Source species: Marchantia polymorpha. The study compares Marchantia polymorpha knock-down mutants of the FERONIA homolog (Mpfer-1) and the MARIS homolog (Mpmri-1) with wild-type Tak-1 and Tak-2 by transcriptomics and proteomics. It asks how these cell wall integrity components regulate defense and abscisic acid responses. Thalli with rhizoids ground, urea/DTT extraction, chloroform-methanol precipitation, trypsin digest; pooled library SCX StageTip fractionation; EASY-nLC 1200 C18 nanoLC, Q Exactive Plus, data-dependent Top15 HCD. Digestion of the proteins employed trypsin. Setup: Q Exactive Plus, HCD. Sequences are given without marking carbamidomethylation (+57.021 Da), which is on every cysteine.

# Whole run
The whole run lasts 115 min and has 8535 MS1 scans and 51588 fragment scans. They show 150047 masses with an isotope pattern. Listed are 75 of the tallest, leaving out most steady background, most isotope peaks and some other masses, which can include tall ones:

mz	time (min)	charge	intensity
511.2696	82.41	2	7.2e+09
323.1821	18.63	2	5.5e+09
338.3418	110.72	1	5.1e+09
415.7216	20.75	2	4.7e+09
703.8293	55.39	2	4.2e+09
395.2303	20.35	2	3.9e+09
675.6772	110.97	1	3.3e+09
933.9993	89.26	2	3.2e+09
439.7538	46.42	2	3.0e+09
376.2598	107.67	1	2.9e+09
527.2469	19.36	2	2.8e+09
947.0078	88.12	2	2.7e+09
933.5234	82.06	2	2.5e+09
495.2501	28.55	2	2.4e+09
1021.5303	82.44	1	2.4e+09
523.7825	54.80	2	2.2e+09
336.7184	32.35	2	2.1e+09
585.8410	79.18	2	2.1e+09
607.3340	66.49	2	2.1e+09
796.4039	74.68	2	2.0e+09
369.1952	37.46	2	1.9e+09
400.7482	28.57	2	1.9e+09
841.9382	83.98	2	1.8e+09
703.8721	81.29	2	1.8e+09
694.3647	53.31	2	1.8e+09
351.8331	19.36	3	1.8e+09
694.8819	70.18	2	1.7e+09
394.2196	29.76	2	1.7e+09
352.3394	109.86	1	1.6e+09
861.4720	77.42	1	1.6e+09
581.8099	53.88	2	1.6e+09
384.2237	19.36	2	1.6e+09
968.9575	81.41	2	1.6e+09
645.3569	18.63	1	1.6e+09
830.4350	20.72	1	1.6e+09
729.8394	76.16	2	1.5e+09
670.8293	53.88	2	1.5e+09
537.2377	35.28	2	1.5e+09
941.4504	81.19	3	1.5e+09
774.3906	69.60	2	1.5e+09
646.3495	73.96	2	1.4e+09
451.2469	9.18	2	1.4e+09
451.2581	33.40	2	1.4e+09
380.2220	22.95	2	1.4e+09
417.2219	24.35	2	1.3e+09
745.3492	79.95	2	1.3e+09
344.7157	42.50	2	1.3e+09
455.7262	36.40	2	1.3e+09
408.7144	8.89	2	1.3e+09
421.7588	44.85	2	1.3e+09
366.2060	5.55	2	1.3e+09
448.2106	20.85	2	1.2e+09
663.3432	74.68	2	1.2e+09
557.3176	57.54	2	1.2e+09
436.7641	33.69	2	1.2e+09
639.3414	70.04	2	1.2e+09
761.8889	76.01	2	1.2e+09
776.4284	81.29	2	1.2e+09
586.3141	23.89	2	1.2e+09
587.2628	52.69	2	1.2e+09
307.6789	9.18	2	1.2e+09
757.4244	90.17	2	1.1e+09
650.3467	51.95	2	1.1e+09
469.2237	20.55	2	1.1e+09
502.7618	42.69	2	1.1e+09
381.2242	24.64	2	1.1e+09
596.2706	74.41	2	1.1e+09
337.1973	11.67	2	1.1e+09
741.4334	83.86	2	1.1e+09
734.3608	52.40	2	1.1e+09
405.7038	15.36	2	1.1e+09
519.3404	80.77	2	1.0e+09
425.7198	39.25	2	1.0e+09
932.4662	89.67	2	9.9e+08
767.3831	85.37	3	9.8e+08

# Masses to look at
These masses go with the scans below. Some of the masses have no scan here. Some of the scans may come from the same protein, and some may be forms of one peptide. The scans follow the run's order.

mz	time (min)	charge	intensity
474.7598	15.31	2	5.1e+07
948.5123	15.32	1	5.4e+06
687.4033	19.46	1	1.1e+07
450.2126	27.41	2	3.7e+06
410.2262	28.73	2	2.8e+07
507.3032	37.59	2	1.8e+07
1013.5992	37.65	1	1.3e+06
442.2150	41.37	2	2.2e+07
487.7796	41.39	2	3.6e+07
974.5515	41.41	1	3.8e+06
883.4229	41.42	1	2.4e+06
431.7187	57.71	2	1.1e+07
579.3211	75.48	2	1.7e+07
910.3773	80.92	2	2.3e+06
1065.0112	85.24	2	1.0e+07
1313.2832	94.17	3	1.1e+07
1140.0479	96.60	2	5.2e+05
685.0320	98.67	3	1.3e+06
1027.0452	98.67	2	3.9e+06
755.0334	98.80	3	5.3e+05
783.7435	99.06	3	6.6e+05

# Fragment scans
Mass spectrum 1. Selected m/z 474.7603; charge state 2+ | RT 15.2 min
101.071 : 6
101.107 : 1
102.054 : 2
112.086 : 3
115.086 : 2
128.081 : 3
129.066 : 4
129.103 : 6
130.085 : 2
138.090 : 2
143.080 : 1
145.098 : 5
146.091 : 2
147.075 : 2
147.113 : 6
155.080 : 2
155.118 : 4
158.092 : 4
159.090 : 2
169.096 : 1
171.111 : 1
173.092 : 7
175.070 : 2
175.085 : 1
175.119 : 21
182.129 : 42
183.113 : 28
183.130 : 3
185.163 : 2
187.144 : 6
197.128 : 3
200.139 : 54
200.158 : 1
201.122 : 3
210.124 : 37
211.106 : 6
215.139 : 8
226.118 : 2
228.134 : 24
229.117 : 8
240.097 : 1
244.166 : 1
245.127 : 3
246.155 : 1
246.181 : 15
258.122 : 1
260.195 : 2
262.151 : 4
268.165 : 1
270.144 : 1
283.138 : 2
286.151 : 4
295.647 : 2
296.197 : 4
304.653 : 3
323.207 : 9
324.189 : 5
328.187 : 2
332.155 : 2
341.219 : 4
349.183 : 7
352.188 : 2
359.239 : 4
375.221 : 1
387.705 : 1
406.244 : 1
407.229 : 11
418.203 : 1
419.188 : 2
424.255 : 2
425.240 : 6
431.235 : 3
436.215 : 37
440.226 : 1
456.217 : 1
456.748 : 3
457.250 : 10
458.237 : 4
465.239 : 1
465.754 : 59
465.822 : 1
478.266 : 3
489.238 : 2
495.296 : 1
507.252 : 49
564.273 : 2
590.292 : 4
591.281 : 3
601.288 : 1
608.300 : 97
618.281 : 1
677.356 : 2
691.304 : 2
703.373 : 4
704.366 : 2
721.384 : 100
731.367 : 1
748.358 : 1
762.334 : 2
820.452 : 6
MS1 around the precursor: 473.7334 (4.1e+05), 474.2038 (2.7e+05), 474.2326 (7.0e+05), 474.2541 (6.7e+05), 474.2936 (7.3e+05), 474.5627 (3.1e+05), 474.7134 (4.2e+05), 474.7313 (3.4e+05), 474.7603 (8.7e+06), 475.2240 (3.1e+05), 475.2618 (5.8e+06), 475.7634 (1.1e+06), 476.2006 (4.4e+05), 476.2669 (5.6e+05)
Ions assigned:
175.119: y1 +R
262.151: y2 +S
349.183: y3 +S
436.215: y4 +S
507.252: y5 +A
608.300: y6 +T
304.653: y6(2+)
721.384: y7 +I
820.452: y8 +V
228.134: b2 +QV
341.219: b3 +I
158.092: y1-NH3
245.127: y2-NH3
332.155: y3-NH3
418.203: y4-H2O
419.188: y4-NH3
489.238: y5-H2O
590.292: y6-H2O
295.647: y6-H2O(2+)
703.373: y7-H2O
352.188: y7-H2O(2+)
210.124: b2-H2O
211.106: b2-NH3
323.207: b3-H2O
324.189: b3-NH3
424.255: b4-H2O
425.240: b4-NH3
495.296: b5-H2O
101.071: a1
200.139: a2
465.754: precursor-H2O(2+)
145.098: int TA-CO
147.075: int SS-CO
155.080: int TA-H2O
173.092: int TA
175.070: int SS
187.144: int IT-CO
197.128: int IT-H2O
215.139: int IT
112.086: immonium R-NH3
Putative peptide: QVITASSSR
Posterior probability: 99%
Alternative assignments: n/a

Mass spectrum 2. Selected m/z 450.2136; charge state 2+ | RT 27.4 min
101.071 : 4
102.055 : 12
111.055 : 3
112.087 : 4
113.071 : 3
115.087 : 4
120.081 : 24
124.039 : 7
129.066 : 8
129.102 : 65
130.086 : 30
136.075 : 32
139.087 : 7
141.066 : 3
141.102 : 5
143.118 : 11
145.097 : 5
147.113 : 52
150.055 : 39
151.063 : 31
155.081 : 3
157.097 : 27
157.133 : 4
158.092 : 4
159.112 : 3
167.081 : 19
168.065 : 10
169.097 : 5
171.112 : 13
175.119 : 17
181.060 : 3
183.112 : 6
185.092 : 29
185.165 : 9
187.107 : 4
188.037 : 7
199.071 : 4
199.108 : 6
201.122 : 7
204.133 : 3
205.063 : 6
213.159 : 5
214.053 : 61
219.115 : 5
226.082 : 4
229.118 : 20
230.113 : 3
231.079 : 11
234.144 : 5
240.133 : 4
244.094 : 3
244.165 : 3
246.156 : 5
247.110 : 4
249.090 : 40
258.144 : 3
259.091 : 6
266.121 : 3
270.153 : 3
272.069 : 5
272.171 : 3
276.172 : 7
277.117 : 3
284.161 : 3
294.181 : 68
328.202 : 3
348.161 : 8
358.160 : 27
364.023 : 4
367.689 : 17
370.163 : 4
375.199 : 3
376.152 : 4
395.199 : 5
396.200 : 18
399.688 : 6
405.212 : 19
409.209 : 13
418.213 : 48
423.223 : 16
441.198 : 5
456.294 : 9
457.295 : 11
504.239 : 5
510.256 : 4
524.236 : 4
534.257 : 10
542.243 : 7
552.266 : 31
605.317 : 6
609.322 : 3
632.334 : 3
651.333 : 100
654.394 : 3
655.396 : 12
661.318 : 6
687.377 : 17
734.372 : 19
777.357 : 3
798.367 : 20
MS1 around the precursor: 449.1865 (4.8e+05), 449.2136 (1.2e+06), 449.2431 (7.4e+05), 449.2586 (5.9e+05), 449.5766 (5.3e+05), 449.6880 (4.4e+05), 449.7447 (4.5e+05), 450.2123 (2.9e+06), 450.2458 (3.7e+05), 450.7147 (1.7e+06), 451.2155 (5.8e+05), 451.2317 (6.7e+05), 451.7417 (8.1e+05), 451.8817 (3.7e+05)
Ions assigned:
147.113: y1 +K
294.181: y2 +F
423.223: y3 +E
552.266: y4 +E
651.333: y5 +V
798.367: y6 +M[Oxidation]
399.688: y6(2+)
249.090: b2 +TM[Oxidation]
348.161: b3 +V
129.102: y1-H2O
130.086: y1-NH3
276.172: y2-H2O
405.212: y3-H2O
534.257: y4-H2O
734.372: y6-CH4SO
367.689: y6-CH4SO(2+)
185.092: b2-CH4SO
231.079: b2-H2O
284.161: b3-CH4SO
542.243: b5-CH4SO
418.213: precursor-CH4SO(2+)
358.160: int VEE
376.152: int M[Oxidation]VE
102.055: immonium E
120.081: immonium F
Putative peptide: TM[Oxidation]VEEFK
Posterior probability: 99%
Alternative assignments: n/a

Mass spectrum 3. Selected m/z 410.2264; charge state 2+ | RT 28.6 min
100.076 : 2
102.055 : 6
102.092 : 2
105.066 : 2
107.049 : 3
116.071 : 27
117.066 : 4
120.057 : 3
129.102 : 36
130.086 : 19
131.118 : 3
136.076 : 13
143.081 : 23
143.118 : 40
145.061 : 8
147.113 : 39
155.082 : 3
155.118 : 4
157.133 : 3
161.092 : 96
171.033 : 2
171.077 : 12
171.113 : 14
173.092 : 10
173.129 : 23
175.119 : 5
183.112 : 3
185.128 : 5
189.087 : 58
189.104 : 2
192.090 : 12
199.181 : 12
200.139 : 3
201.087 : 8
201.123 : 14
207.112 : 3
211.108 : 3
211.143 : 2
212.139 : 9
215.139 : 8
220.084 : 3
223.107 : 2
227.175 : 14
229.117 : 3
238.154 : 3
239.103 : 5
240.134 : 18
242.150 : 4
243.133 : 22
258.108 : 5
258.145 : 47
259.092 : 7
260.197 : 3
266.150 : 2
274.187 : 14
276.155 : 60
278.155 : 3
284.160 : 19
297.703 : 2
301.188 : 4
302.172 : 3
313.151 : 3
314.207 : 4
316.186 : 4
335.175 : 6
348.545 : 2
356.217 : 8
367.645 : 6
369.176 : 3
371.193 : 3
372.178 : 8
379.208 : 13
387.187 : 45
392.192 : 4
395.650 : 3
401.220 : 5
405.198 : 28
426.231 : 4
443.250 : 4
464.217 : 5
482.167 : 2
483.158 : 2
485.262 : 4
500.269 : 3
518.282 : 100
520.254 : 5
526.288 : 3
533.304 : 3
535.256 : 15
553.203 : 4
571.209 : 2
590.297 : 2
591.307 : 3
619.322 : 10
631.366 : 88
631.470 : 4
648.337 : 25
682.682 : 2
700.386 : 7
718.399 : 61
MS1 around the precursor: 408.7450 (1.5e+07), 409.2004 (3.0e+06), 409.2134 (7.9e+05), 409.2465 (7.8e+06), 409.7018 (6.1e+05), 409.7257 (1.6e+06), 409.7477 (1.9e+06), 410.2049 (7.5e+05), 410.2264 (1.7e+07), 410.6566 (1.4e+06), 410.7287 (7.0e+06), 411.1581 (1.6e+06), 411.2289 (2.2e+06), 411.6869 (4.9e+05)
Ions assigned:
147.113: y1 +K
276.155: y2 +E
405.198: y3 +E
518.282: y4 +L
631.366: y5 +I
316.186: y5(2+)
718.399: y6 +S
189.087: b2 +TS
302.172: b3 +I
129.102: y1-H2O
130.086: y1-NH3
258.145: y2-H2O
387.187: y3-H2O
500.269: y4-H2O
700.386: y6-H2O
171.077: b2-H2O
284.160: b3-H2O
526.288: b5-H2O
161.092: a2
401.220: precursor-H2O(2+)
173.129: int SI-CO
183.112: int SI-H2O
199.181: int IL-CO
201.123: int SI
215.139: int LE-CO
227.175: int IL
243.133: int LE
259.092: int EE
314.207: int SIL
356.217: int ILE
372.178: int LEE
443.250: int SILE
485.262: int ILEE
102.055: immonium E
Putative peptide: TSILEEK
Posterior probability: 99%
Alternative assignments: n/a

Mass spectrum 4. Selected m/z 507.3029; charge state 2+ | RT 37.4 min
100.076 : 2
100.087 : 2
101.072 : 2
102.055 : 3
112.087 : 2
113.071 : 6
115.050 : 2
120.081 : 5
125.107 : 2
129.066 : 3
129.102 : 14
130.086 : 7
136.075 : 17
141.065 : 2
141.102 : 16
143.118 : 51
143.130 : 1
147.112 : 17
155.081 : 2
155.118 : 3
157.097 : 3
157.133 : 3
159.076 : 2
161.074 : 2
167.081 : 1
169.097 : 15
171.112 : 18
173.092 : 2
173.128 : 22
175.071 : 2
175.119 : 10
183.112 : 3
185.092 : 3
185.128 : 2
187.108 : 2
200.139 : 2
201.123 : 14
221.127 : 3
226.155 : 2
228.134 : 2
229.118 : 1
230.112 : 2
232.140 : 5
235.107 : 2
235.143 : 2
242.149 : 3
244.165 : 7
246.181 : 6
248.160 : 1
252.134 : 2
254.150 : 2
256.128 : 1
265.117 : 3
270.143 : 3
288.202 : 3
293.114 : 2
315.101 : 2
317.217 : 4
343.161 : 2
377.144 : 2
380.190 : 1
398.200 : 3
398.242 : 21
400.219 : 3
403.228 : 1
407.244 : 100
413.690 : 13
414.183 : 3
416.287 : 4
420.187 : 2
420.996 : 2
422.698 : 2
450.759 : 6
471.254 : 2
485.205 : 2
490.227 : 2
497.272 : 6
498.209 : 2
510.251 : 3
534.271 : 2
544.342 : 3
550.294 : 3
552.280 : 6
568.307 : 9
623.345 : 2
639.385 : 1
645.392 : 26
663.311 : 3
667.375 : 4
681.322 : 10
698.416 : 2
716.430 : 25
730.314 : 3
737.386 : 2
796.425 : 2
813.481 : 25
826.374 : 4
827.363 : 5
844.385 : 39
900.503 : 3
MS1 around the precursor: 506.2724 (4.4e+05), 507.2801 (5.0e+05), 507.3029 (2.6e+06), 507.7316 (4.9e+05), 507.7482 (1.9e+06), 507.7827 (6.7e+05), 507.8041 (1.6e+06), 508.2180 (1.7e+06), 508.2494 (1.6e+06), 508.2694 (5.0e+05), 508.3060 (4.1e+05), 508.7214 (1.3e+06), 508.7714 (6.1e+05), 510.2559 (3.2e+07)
Ions assigned:
147.112: y1 +K
246.181: y2 +V
317.217: y3 +A
416.287: y4 +V
544.342: y5 +Q
645.392: y6 +T
716.430: y7 +A
813.481: y8 +P
407.244: y8(2+)
450.759: y9(2+) +S
201.123: b2 +LS
129.102: y1-H2O
130.086: y1-NH3
698.416: y7-H2O
398.242: y8-H2O(2+)
183.112: b2-H2O
173.128: a2
141.102: int PA-CO
143.118: int VA-CO
155.081: int AT-H2O
157.097: int SP-CO
167.081: int SP-H2O
169.097: int PA
171.112: int VA
173.092: int AT
185.092: int SP
200.139: int QV-CO
228.134: int QV
230.112: int TQ
252.134: int PAT-H2O
256.128: int SPA
270.143: int PAT
398.200: int PATQ
400.219: int ATQV
497.272: int PATQV
568.307: int PATQVA
101.072: immonium Q
Putative peptide: LSPATQVAVK
Posterior probability: 99%
Alternative assignments: n/a

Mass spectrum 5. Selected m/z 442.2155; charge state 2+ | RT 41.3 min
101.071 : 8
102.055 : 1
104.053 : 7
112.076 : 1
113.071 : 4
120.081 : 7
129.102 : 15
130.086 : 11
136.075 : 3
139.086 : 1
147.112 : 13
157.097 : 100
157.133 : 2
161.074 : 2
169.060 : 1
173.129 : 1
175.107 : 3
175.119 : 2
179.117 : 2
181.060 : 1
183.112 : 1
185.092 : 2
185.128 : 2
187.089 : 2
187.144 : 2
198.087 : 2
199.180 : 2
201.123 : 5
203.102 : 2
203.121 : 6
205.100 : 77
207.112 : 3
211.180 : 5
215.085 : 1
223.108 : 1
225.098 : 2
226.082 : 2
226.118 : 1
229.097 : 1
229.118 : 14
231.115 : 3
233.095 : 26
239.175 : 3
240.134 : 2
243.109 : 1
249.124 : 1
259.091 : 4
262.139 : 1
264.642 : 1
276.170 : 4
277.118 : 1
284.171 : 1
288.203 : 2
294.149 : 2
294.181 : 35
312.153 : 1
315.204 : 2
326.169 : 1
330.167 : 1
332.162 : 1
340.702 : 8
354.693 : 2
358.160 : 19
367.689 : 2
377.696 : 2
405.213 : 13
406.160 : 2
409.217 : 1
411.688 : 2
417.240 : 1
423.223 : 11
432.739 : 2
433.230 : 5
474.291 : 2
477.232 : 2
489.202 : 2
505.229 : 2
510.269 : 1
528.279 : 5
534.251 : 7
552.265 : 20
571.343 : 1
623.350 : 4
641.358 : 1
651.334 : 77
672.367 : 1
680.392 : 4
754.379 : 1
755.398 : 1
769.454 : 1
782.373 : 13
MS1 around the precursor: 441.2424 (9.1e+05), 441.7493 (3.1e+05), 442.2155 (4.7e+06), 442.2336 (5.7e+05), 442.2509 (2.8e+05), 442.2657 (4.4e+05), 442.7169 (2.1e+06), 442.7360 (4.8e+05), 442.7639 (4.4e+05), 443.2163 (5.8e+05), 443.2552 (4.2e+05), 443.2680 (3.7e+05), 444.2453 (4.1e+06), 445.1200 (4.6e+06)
Against scan 2, the neutral mass is about 16.00 Da lighter. Recurring here: that scan's y1, y2, y3, y4 and y5. Shifted by that mass: scan 2's b2 to 233.095, b3 to 332.162, y6 to 782.373.
Ions assigned:
147.112: y1 +K
294.181: y2 +F
423.223: y3 +E
552.265: y4 +E
651.334: y5 +V
326.169: y5(2+)
782.373: y6 +M
233.095: b2 +TM
332.162: b3 +V
129.102: y1-H2O
130.086: y1-NH3
276.170: y2-H2O
405.213: y3-H2O
534.251: y4-H2O
215.085: b2-H2O
205.100: a2
201.123: int VE-CO
203.121: int MV-CO
229.118: int VE
231.115: int MV
249.124: int EF-CO
259.091: int EE
277.118: int EF
358.160: int VEE
406.160: int EEF
489.202: int MVEE
505.229: int VEEF
102.055: immonium E
104.053: immonium M
120.081: immonium F
Putative peptide: TMVEEFK
Posterior probability: 99%
Alternative assignments: n/a

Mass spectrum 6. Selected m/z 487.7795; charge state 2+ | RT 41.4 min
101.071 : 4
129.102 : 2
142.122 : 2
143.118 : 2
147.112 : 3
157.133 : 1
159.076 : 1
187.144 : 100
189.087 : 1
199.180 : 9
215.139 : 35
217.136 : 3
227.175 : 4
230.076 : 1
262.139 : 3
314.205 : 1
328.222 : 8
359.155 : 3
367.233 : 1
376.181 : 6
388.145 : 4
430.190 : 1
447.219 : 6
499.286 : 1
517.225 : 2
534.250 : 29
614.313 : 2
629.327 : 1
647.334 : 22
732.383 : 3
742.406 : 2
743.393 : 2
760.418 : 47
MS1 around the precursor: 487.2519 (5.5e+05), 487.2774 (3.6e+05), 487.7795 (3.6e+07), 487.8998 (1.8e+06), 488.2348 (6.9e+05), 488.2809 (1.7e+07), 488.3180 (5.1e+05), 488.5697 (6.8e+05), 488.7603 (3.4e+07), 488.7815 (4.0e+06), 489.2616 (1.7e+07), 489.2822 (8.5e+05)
Ions assigned:
147.112: y1 +K
262.139: y2 +D
376.181: y3 +N
447.219: y4 +A
534.250: y5 +S
647.334: y6 +I
760.418: y7 +L
215.139: b2 +TI
328.222: b3 +L
129.102: y1-H2O
359.155: y3-NH3
430.190: y4-NH3
517.225: y5-NH3
629.327: y6-H2O
742.406: y7-H2O
743.393: y7-NH3
187.144: a2
159.076: int SA
199.180: int IL-CO
227.175: int IL
230.076: int ND
314.205: int LIS
388.145: int SAND
Putative peptide: TILISANDK
Posterior probability: 99%
Alternative assignments: n/a

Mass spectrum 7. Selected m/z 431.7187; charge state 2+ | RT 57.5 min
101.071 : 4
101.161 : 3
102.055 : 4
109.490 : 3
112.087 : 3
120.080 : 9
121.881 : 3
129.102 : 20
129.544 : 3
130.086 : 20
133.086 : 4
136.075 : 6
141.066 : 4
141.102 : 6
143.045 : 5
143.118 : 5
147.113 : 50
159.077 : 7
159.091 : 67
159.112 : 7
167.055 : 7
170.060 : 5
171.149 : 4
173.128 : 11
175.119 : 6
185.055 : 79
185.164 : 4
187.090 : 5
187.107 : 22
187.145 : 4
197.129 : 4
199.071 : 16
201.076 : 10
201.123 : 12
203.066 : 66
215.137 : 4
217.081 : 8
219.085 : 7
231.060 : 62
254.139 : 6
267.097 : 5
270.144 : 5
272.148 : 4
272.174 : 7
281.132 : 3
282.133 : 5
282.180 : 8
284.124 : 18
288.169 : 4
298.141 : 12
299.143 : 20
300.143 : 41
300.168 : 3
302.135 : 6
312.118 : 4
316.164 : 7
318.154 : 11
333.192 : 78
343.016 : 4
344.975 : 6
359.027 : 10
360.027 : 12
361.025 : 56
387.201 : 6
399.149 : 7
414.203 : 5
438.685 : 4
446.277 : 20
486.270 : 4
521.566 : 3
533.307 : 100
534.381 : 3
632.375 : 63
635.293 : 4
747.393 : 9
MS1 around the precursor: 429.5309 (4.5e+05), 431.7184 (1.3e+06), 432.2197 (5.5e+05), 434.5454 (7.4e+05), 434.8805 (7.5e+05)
Ions assigned:
147.113: y1 +K
333.192: y2 +W
446.277: y3 +L
533.307: y4 +S
632.375: y5 +V
231.060: b2 +DD
129.102: y1-H2O
130.086: y1-NH3
316.164: y2-NH3
312.118: b3-H2O
399.149: b4-H2O
203.066: a2
302.135: a3
159.112: int VS-CO
173.128: int SL-CO
187.107: int VS
201.123: int SL
272.174: int LW-CO
300.168: int LW
387.201: int SLW
486.270: int VSLW
159.091: immonium W
Putative peptide: DDVSLWK
Posterior probability: 99%
Alternative assignments: n/a

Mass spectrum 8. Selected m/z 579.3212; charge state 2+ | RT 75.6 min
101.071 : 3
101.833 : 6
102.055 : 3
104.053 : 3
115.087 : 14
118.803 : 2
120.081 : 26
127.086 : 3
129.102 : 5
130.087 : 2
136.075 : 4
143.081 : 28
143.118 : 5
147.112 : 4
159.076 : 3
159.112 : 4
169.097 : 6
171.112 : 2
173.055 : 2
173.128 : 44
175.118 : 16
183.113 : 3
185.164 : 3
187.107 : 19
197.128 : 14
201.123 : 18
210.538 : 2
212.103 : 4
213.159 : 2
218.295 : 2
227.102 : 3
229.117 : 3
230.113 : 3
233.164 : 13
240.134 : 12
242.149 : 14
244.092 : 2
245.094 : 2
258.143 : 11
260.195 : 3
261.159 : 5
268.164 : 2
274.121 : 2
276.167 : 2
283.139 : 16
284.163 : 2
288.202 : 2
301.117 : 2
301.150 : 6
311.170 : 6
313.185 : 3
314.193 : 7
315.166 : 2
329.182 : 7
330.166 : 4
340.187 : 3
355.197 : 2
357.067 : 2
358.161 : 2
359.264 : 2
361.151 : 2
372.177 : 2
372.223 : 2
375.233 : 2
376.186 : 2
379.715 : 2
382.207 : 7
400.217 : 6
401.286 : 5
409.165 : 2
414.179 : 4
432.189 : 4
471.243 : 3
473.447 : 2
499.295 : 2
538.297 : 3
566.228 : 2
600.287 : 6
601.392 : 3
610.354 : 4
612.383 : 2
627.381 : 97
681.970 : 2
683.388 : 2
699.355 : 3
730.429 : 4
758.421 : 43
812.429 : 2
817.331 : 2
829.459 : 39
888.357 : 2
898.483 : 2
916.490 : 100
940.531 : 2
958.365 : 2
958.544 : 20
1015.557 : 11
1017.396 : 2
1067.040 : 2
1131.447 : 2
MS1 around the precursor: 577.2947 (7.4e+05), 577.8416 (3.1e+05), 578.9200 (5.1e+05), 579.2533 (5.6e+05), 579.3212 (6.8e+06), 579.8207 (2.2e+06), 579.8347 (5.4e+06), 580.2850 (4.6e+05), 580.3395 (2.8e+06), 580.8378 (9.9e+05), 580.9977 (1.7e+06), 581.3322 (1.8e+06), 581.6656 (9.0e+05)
Ions assigned:
175.118: y1 +R
288.202: y2 +L
401.286: y3 +L
627.381: y5 +PE
314.193: y5(2+)
758.421: y6 +M
379.715: y6(2+)
829.459: y7 +A
916.490: y8 +S
1015.557: y9 +V
143.081: b2 +AA
242.149: b3 +V
329.182: b4 +S
400.217: b5 +A
610.354: y5-NH3
812.429: y7-NH3
898.483: y8-H2O
311.170: b4-H2O
382.207: b5-H2O
115.087: a2
372.223: a5
143.118: int AV-CO
159.076: int SA
159.112: int VS-CO
169.097: int VS-H2O
171.112: int AV
187.107: int VS
227.102: int PE
240.134: int AVS-H2O
258.143: int AVS
340.187: int PEL
102.055: immonium E
104.053: immonium M
Putative peptide: AAVSAMPELLR
Posterior probability: 99%
Alternative assignments: n/a
Probably mixed in: TVEVEELVIK, 2+, precursor 579.83. Ions: y1 147.112, b2 201.123, y2 260.195, b3 330.166, y3 359.264, y5 601.392, y6 730.429, y8 958.544

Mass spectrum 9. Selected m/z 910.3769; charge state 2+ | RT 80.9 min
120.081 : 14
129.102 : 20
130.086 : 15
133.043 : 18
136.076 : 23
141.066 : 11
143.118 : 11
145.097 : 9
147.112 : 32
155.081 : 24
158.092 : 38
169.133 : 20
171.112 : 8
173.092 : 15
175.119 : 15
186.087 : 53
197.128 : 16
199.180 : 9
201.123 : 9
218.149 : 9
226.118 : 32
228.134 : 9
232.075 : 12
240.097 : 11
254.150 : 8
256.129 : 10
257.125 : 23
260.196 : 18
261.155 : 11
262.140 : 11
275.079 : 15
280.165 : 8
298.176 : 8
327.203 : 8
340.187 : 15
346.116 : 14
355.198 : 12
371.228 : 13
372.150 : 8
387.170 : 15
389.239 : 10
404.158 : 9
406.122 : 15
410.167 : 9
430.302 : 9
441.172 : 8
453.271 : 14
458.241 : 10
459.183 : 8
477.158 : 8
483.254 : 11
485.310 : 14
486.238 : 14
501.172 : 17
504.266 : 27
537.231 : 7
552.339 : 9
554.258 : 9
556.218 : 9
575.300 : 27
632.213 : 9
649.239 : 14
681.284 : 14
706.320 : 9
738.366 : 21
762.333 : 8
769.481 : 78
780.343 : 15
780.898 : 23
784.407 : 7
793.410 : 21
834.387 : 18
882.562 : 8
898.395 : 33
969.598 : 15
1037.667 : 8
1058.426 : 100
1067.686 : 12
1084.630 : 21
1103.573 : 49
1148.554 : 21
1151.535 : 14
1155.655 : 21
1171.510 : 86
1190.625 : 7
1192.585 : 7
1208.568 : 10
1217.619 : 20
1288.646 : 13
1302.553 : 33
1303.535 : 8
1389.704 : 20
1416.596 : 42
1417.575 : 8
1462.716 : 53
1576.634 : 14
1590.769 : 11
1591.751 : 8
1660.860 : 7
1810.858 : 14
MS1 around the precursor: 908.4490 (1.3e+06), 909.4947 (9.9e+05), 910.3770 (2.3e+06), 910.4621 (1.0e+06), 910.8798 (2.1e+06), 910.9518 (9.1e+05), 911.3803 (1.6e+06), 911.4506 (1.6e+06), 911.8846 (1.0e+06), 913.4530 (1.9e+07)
Ions assigned:
147.112: y1 +K
260.196: y2 +L
389.239: y3 +E
504.266: y4 +D
575.300: y5 +A
738.366: y6 +Y
898.395: y7 +C
1058.426: y8 +C
1171.510: y9 +L
1302.553: y10 +M
1416.596: y11 +N
1576.634: y12 +C
173.092: b2 +AT
404.158: b4 +AC
649.239: b6 +NM
762.333: b7 +L
129.102: y1-H2O
130.086: y1-NH3
371.228: y3-H2O
155.081: b2-H2O
226.118: b3-H2O
501.172: b5-NH3
632.213: b6-NH3
145.097: a2
346.116: int ACN
406.122: int CNM
477.158: int ACNM
133.043: immonium C(cam)
136.076: immonium Y
Putative peptide: ATACNMLCCYADELK
Posterior probability: 99%
Alternative assignments: n/a

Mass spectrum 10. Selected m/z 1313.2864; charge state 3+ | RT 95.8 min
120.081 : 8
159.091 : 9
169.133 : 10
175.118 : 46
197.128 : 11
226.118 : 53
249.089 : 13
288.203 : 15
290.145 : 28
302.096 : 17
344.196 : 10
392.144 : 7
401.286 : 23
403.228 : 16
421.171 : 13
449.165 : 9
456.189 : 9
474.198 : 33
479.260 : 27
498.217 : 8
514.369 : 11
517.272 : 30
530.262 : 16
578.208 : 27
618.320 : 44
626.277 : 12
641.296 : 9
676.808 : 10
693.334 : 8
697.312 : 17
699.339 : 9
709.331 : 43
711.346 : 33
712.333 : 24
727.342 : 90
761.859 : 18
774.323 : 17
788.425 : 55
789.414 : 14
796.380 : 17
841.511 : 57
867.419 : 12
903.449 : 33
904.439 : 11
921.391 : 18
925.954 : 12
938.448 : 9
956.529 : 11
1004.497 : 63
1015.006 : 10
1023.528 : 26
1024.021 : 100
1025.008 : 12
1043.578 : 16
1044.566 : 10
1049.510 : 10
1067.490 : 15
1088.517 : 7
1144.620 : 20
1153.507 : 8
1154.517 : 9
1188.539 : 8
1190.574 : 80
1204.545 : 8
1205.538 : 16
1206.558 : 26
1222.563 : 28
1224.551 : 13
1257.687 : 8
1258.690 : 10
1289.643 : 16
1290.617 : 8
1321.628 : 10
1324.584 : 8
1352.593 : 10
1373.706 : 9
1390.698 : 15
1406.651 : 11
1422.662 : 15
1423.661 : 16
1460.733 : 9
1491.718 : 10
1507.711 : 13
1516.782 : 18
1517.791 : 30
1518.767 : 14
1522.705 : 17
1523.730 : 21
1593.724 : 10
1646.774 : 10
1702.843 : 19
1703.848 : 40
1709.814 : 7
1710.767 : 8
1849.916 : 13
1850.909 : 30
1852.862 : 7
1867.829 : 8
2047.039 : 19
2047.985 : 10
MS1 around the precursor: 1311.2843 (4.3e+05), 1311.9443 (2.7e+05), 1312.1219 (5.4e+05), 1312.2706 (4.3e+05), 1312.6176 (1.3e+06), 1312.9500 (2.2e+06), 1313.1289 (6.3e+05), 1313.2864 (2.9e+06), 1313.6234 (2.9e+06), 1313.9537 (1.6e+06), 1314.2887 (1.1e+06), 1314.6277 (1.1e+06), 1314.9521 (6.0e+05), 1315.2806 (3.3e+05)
Ions assigned: no assignments
Putative peptide: unidentified

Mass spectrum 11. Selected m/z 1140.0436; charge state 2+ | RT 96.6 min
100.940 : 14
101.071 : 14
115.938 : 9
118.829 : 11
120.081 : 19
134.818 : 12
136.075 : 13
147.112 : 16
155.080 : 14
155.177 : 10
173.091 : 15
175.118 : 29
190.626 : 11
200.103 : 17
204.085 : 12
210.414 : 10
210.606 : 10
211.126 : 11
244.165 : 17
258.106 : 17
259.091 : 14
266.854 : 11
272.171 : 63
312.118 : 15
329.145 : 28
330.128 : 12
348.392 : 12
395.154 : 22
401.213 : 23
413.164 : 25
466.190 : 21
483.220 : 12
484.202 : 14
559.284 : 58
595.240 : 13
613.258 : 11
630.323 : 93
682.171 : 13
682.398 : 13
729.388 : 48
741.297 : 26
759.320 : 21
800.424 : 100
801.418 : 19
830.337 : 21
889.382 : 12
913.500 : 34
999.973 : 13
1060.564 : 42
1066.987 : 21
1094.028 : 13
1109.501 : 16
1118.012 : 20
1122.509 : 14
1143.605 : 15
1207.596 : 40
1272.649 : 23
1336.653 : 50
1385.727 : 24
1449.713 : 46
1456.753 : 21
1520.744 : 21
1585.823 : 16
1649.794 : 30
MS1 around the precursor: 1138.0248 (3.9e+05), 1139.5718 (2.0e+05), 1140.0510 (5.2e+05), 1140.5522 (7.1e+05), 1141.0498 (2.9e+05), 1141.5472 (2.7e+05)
Ions assigned:
175.118: y1 +R
272.171: y2 +P
401.213: y3 +E
559.284: y5 +GT
630.323: y6 +A
729.388: y7 +V
800.424: y8 +A
913.500: y9 +I
1060.564: y10 +F
1207.596: y11 +M[Oxidation]
1336.653: y12 +E
1449.713: y13 +L
259.091: b2 +EE
330.128: b3 +A
759.320: b7
830.337: b8 +A
1649.794: b15
1272.649: y12-CH4SO
1585.823: y15-CH4SO
312.118: b3-H2O
413.164: b4-H2O
484.202: b5-H2O
613.258: b6-NH3
741.297: b7-H2O
155.080: int AT-H2O
173.091: int AT
200.103: int AQ
258.106: int QE
329.145: int AQE
101.071: immonium Q
120.081: immonium F
Putative peptide: EEATAQEALEM[Oxidation]FIAVAGTEPR
Posterior probability: 99%
Alternative assignments: n/a

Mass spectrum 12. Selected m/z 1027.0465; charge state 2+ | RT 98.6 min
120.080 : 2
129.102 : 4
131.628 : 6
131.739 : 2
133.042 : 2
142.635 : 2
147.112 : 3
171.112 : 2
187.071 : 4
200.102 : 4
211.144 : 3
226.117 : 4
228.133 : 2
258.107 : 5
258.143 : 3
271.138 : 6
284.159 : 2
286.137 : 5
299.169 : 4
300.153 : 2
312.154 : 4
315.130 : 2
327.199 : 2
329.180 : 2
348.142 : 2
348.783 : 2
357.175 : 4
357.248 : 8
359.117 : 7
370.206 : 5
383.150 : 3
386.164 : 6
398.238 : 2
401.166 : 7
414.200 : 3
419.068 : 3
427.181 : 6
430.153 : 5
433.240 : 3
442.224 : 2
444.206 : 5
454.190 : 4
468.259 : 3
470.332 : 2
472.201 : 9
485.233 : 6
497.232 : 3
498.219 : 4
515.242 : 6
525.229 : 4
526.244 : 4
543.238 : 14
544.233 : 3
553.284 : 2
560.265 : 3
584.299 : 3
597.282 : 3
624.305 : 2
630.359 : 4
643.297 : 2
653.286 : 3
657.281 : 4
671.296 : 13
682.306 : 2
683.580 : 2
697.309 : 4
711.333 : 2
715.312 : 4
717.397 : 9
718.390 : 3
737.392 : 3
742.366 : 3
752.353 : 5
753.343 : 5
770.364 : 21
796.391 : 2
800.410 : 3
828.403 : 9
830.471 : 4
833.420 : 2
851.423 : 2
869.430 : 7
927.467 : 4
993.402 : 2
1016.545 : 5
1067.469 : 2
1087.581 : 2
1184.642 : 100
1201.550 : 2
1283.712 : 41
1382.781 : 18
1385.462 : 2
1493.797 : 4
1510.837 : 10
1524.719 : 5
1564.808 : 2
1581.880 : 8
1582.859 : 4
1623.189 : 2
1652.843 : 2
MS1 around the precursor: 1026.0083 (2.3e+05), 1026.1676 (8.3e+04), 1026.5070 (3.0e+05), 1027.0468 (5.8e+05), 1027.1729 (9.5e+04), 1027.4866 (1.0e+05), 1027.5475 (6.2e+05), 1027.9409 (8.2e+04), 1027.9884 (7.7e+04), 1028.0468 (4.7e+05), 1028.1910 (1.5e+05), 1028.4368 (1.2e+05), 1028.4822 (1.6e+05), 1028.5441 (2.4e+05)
Ions assigned:
147.112: y1 +K
357.248: y3 +PL
470.332: y4 +L
630.359: y5 +C
717.397: y6 +S
830.471: y7 +L
1016.545: y8 +W
1087.581: y9 +A
1184.642: y10 +P
1283.712: y11 +V
1382.781: y12 +V
1510.837: y13 +Q
1581.880: y14 +A
286.137: b3 +DGI
401.166: b4 +D
472.201: b5 +A
543.238: b6 +A
671.296: b7 +Q
770.364: b8 +V
869.430: b9 +V
129.102: y1-H2O
1493.797: y13-NH3
383.150: b4-H2O
454.190: b5-H2O
525.229: b6-H2O
653.286: b7-H2O
752.353: b8-H2O
753.343: b8-NH3
851.423: b9-H2O
258.143: a3
444.206: a5
515.242: a6
643.297: a7
742.366: a8
171.112: int GI
187.071: int DA
200.102: int AQ
211.144: int LP
228.133: int QV
258.107: int DAA
271.138: int AAQ
299.169: int AQV
300.153: int IDA
327.199: int QVV
357.175: int GIDA
370.206: int AAQV
386.164: int DAAQ
398.238: int AQVV
468.259: int PAWL
133.042: immonium C(cam)
Putative peptide: DGIDAAQVVPAWLSCLPLK
Posterior probability: 99%
Alternative assignments: n/a

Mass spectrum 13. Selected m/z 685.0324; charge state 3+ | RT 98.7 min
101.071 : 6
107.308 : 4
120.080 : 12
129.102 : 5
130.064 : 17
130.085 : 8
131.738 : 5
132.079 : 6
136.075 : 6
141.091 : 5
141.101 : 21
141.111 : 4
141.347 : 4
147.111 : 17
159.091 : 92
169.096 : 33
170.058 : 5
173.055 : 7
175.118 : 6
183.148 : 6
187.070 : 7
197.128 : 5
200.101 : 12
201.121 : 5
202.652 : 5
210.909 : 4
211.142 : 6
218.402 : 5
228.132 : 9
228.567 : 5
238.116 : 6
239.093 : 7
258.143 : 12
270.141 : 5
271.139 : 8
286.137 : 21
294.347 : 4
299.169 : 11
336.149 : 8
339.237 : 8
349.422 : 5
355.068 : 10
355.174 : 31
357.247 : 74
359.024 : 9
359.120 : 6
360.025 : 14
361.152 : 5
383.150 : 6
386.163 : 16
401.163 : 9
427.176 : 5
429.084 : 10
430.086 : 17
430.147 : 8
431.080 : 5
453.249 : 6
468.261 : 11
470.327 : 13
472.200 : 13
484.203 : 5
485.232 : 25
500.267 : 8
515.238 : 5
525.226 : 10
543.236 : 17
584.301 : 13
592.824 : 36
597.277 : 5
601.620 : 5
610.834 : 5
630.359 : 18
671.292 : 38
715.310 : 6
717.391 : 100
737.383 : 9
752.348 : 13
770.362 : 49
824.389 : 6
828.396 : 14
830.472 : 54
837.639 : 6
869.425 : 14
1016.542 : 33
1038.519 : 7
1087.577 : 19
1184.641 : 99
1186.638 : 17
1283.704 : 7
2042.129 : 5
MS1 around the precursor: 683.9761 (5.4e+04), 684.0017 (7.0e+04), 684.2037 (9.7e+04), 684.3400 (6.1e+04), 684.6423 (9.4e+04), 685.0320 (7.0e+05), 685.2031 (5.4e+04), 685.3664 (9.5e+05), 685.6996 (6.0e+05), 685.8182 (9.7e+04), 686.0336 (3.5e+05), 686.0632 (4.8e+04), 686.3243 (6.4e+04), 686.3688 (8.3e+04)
Same neutral mass as scan 12, at another charge and at about the same time. Shared peaks include that scan's y4, y5, y6, y7, y8, y9, y10 and y11.
Ions assigned:
147.111: y1 +K
357.247: y3 +PL
470.327: y4 +L
630.359: y5 +C
717.391: y6 +S
830.472: y7 +L
1016.542: y8 +W
1087.577: y9 +A
1184.641: y10 +P
592.824: y10(2+)
1283.704: y11 +V
173.055: b2 +DG
286.137: b3 +I
401.163: b4 +D
472.200: b5 +A
543.236: b6 +A
671.292: b7 +Q
770.362: b8 +V
869.425: b9 +V
129.102: y1-H2O
130.085: y1-NH3
339.237: y3-H2O
500.267: y8-NH3(2+)
584.301: y10-NH3(2+)
383.150: b4-H2O
525.226: b6-H2O
752.348: b8-H2O
258.143: a3
515.238: a6
141.101: int PA-CO
169.096: int PA
183.148: int LP-CO
187.070: int DA
197.128: int VP
200.101: int AQ
201.121: int LS
211.142: int LP
228.132: int QV
271.139: int AAQ
299.169: int AQV
355.174: int PAW
361.152: int LSC
386.163: int DAAQ
101.071: immonium Q
159.091: immonium W
Putative peptide: DGIDAAQVVPAWLSCLPLK
Posterior probability: 99%
Alternative assignments: n/a

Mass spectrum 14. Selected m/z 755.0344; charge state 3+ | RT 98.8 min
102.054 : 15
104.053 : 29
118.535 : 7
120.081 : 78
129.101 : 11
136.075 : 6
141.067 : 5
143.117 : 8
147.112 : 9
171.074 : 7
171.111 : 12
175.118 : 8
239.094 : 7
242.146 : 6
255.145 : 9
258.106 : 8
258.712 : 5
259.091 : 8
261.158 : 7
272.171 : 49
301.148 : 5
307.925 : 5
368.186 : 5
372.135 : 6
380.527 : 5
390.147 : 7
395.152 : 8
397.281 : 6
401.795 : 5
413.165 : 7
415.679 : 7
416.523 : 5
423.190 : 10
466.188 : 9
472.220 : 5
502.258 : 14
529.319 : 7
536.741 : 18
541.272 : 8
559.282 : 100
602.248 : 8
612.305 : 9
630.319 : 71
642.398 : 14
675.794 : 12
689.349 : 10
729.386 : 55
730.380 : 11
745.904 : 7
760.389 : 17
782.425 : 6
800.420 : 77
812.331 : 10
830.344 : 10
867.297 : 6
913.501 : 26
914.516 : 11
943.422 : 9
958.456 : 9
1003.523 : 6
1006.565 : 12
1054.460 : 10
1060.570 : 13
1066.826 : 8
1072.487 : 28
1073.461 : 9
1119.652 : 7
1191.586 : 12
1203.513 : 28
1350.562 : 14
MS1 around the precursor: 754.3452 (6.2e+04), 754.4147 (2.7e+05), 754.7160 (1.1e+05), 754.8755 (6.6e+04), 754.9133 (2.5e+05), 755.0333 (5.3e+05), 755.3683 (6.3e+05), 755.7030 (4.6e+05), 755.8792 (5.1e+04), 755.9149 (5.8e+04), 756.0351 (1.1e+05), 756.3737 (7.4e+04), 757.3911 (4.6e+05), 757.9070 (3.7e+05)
Compared with scan 11, the neutral mass is about 15.99 Da lighter. The peaks in common include that scan's y1, y2, y5, y6, y7, y8, y9 and y10.
Ions assigned:
175.118: y1 +R
272.171: y2 +P
502.258: y4 +TE
559.282: y5 +G
630.319: y6 +A
729.386: y7 +V
800.420: y8 +A
913.501: y9 +I
1060.570: y10 +F
259.091: b2 +EE
830.344: b8
943.422: b9 +L
1072.487: b10 +E
1203.513: b11 +M
1350.562: b12 +F
255.145: y2-NH3
541.272: y5-H2O
612.305: y6-H2O
782.425: y8-H2O
413.165: b4-H2O
812.331: b8-H2O
1054.460: b10-H2O
102.054: a1
143.117: int AV-CO
171.111: int AV
242.146: int AVA
258.106: int QE
261.158: int FI
301.148: int TAQ
104.053: immonium M
120.081: immonium F
Putative peptide: EEATAQEALEMFIAVAGTEPR
Posterior probability: 99%
Alternative assignments: n/a

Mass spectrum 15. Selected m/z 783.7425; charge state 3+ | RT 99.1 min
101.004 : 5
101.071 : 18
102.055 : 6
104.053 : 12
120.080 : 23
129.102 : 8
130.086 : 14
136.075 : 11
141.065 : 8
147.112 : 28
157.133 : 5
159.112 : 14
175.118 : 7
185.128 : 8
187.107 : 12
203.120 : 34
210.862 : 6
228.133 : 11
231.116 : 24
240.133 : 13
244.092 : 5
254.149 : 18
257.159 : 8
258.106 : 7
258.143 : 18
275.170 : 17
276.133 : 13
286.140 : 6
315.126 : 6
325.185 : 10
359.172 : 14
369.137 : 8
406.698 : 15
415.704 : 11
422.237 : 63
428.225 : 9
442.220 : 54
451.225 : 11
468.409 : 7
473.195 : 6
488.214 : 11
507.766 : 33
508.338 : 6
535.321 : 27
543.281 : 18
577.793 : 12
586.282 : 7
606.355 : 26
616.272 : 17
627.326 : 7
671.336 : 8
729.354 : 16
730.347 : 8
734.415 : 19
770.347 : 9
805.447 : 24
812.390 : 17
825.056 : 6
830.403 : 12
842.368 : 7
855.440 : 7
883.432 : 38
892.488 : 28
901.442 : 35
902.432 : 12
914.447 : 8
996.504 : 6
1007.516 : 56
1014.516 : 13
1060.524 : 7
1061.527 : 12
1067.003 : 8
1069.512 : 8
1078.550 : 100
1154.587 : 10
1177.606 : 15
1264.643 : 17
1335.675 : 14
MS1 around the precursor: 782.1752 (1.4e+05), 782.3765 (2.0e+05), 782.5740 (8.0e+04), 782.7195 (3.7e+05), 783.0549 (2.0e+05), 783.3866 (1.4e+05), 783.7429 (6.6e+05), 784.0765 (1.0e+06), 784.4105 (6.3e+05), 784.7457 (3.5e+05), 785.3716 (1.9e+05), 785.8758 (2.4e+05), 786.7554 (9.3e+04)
Ions assigned:
147.112: y1 +K
275.170: y2 +Q
422.237: y3 +F
535.321: y4 +L
606.355: y5 +A
734.415: y6 +Q
805.447: y7 +A
892.488: y8 +S
1007.516: y9 +D
1078.550: y10 +A
1177.606: y11 +V
1264.643: y12 +S
1335.675: y13 +A
231.116: b2 +MV
359.172: b3 +Q
488.214: b4 +E
616.272: b6 +GA
729.354: b7 +L
830.403: b8 +T
901.442: b9 +A
1014.516: b10 +L
129.102: y1-H2O
130.086: y1-NH3
257.159: y2-H2O
258.143: y2-NH3
1060.524: y10-H2O
1061.527: y10-NH3
812.390: b8-H2O
883.432: b9-H2O
996.504: b10-H2O
1154.587: b12-H2O
203.120: a2
157.133: int AL-CO
159.112: int SV-CO
185.128: int AL
187.107: int SV
228.133: int VQ
258.106: int QE
276.133: int FQ
286.140: int VAD
315.126: int QEG
101.071: immonium Q
102.055: immonium E
104.053: immonium M
120.080: immonium F
Putative peptide: MVQEGALTALASVADSAQALFQK
Posterior probability: 99%
Alternative assignments: n/a

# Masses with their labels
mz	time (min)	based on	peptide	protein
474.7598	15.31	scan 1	QVITASSSR	TOG domain-containing protein (A0A176W1X6)
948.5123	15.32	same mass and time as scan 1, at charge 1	QVITASSSR	TOG domain-containing protein (A0A176W1X6)
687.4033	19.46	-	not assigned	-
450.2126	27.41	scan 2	TM[Oxidation]VEEFK	TOG domain-containing protein (A0A176W1X6)
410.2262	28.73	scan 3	TSILEEK	TOG domain-containing protein (A0A176W1X6)
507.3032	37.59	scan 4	LSPATQVAVK	TOG domain-containing protein (A0A176W1X6)
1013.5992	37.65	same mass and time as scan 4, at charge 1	LSPATQVAVK	TOG domain-containing protein (A0A176W1X6)
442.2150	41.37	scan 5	TMVEEFK	TOG domain-containing protein (A0A176W1X6)
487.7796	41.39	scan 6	TILISANDK	TOG domain-containing protein (A0A176W1X6)
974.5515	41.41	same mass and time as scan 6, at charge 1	TILISANDK	TOG domain-containing protein (A0A176W1X6)
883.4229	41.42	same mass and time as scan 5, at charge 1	TMVEEFK	TOG domain-containing protein (A0A176W1X6)
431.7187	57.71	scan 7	DDVSLWK	TOG domain-containing protein (A0A176W1X6)
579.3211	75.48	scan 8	AAVSAMPELLR	TOG domain-containing protein (A0A176W1X6)
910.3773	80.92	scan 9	ATACNMLCCYADELK	TOG domain-containing protein (A0A176W1X6)
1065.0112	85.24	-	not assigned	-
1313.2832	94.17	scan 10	not assigned	-
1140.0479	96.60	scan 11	EEATAQEALEM[Oxidation]FIAVAGTEPR	TOG domain-containing protein (A0A176W1X6)
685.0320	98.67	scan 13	DGIDAAQVVPAWLSCLPLK	TOG domain-containing protein (A0A176W1X6)
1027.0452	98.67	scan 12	DGIDAAQVVPAWLSCLPLK	TOG domain-containing protein (A0A176W1X6)
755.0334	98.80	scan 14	EEATAQEALEMFIAVAGTEPR	TOG domain-containing protein (A0A176W1X6)
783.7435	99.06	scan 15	MVQEGALTALASVADSAQALFQK	TOG domain-containing protein (A0A176W1X6)

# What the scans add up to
- Scans 1, 2, 3, 4, 5, 6, 7, 8, 9, 11, 12, 13, 14 and 15: 11 peptides of TOG domain-containing protein (AXG93_1440s1130, A0A176W1X6). These scans cover residues 89-95, 97-106, 245-265, 519-541, 552-560, 683-704, 733-743, 811-826 and 1004-1022 of its 1120 residues.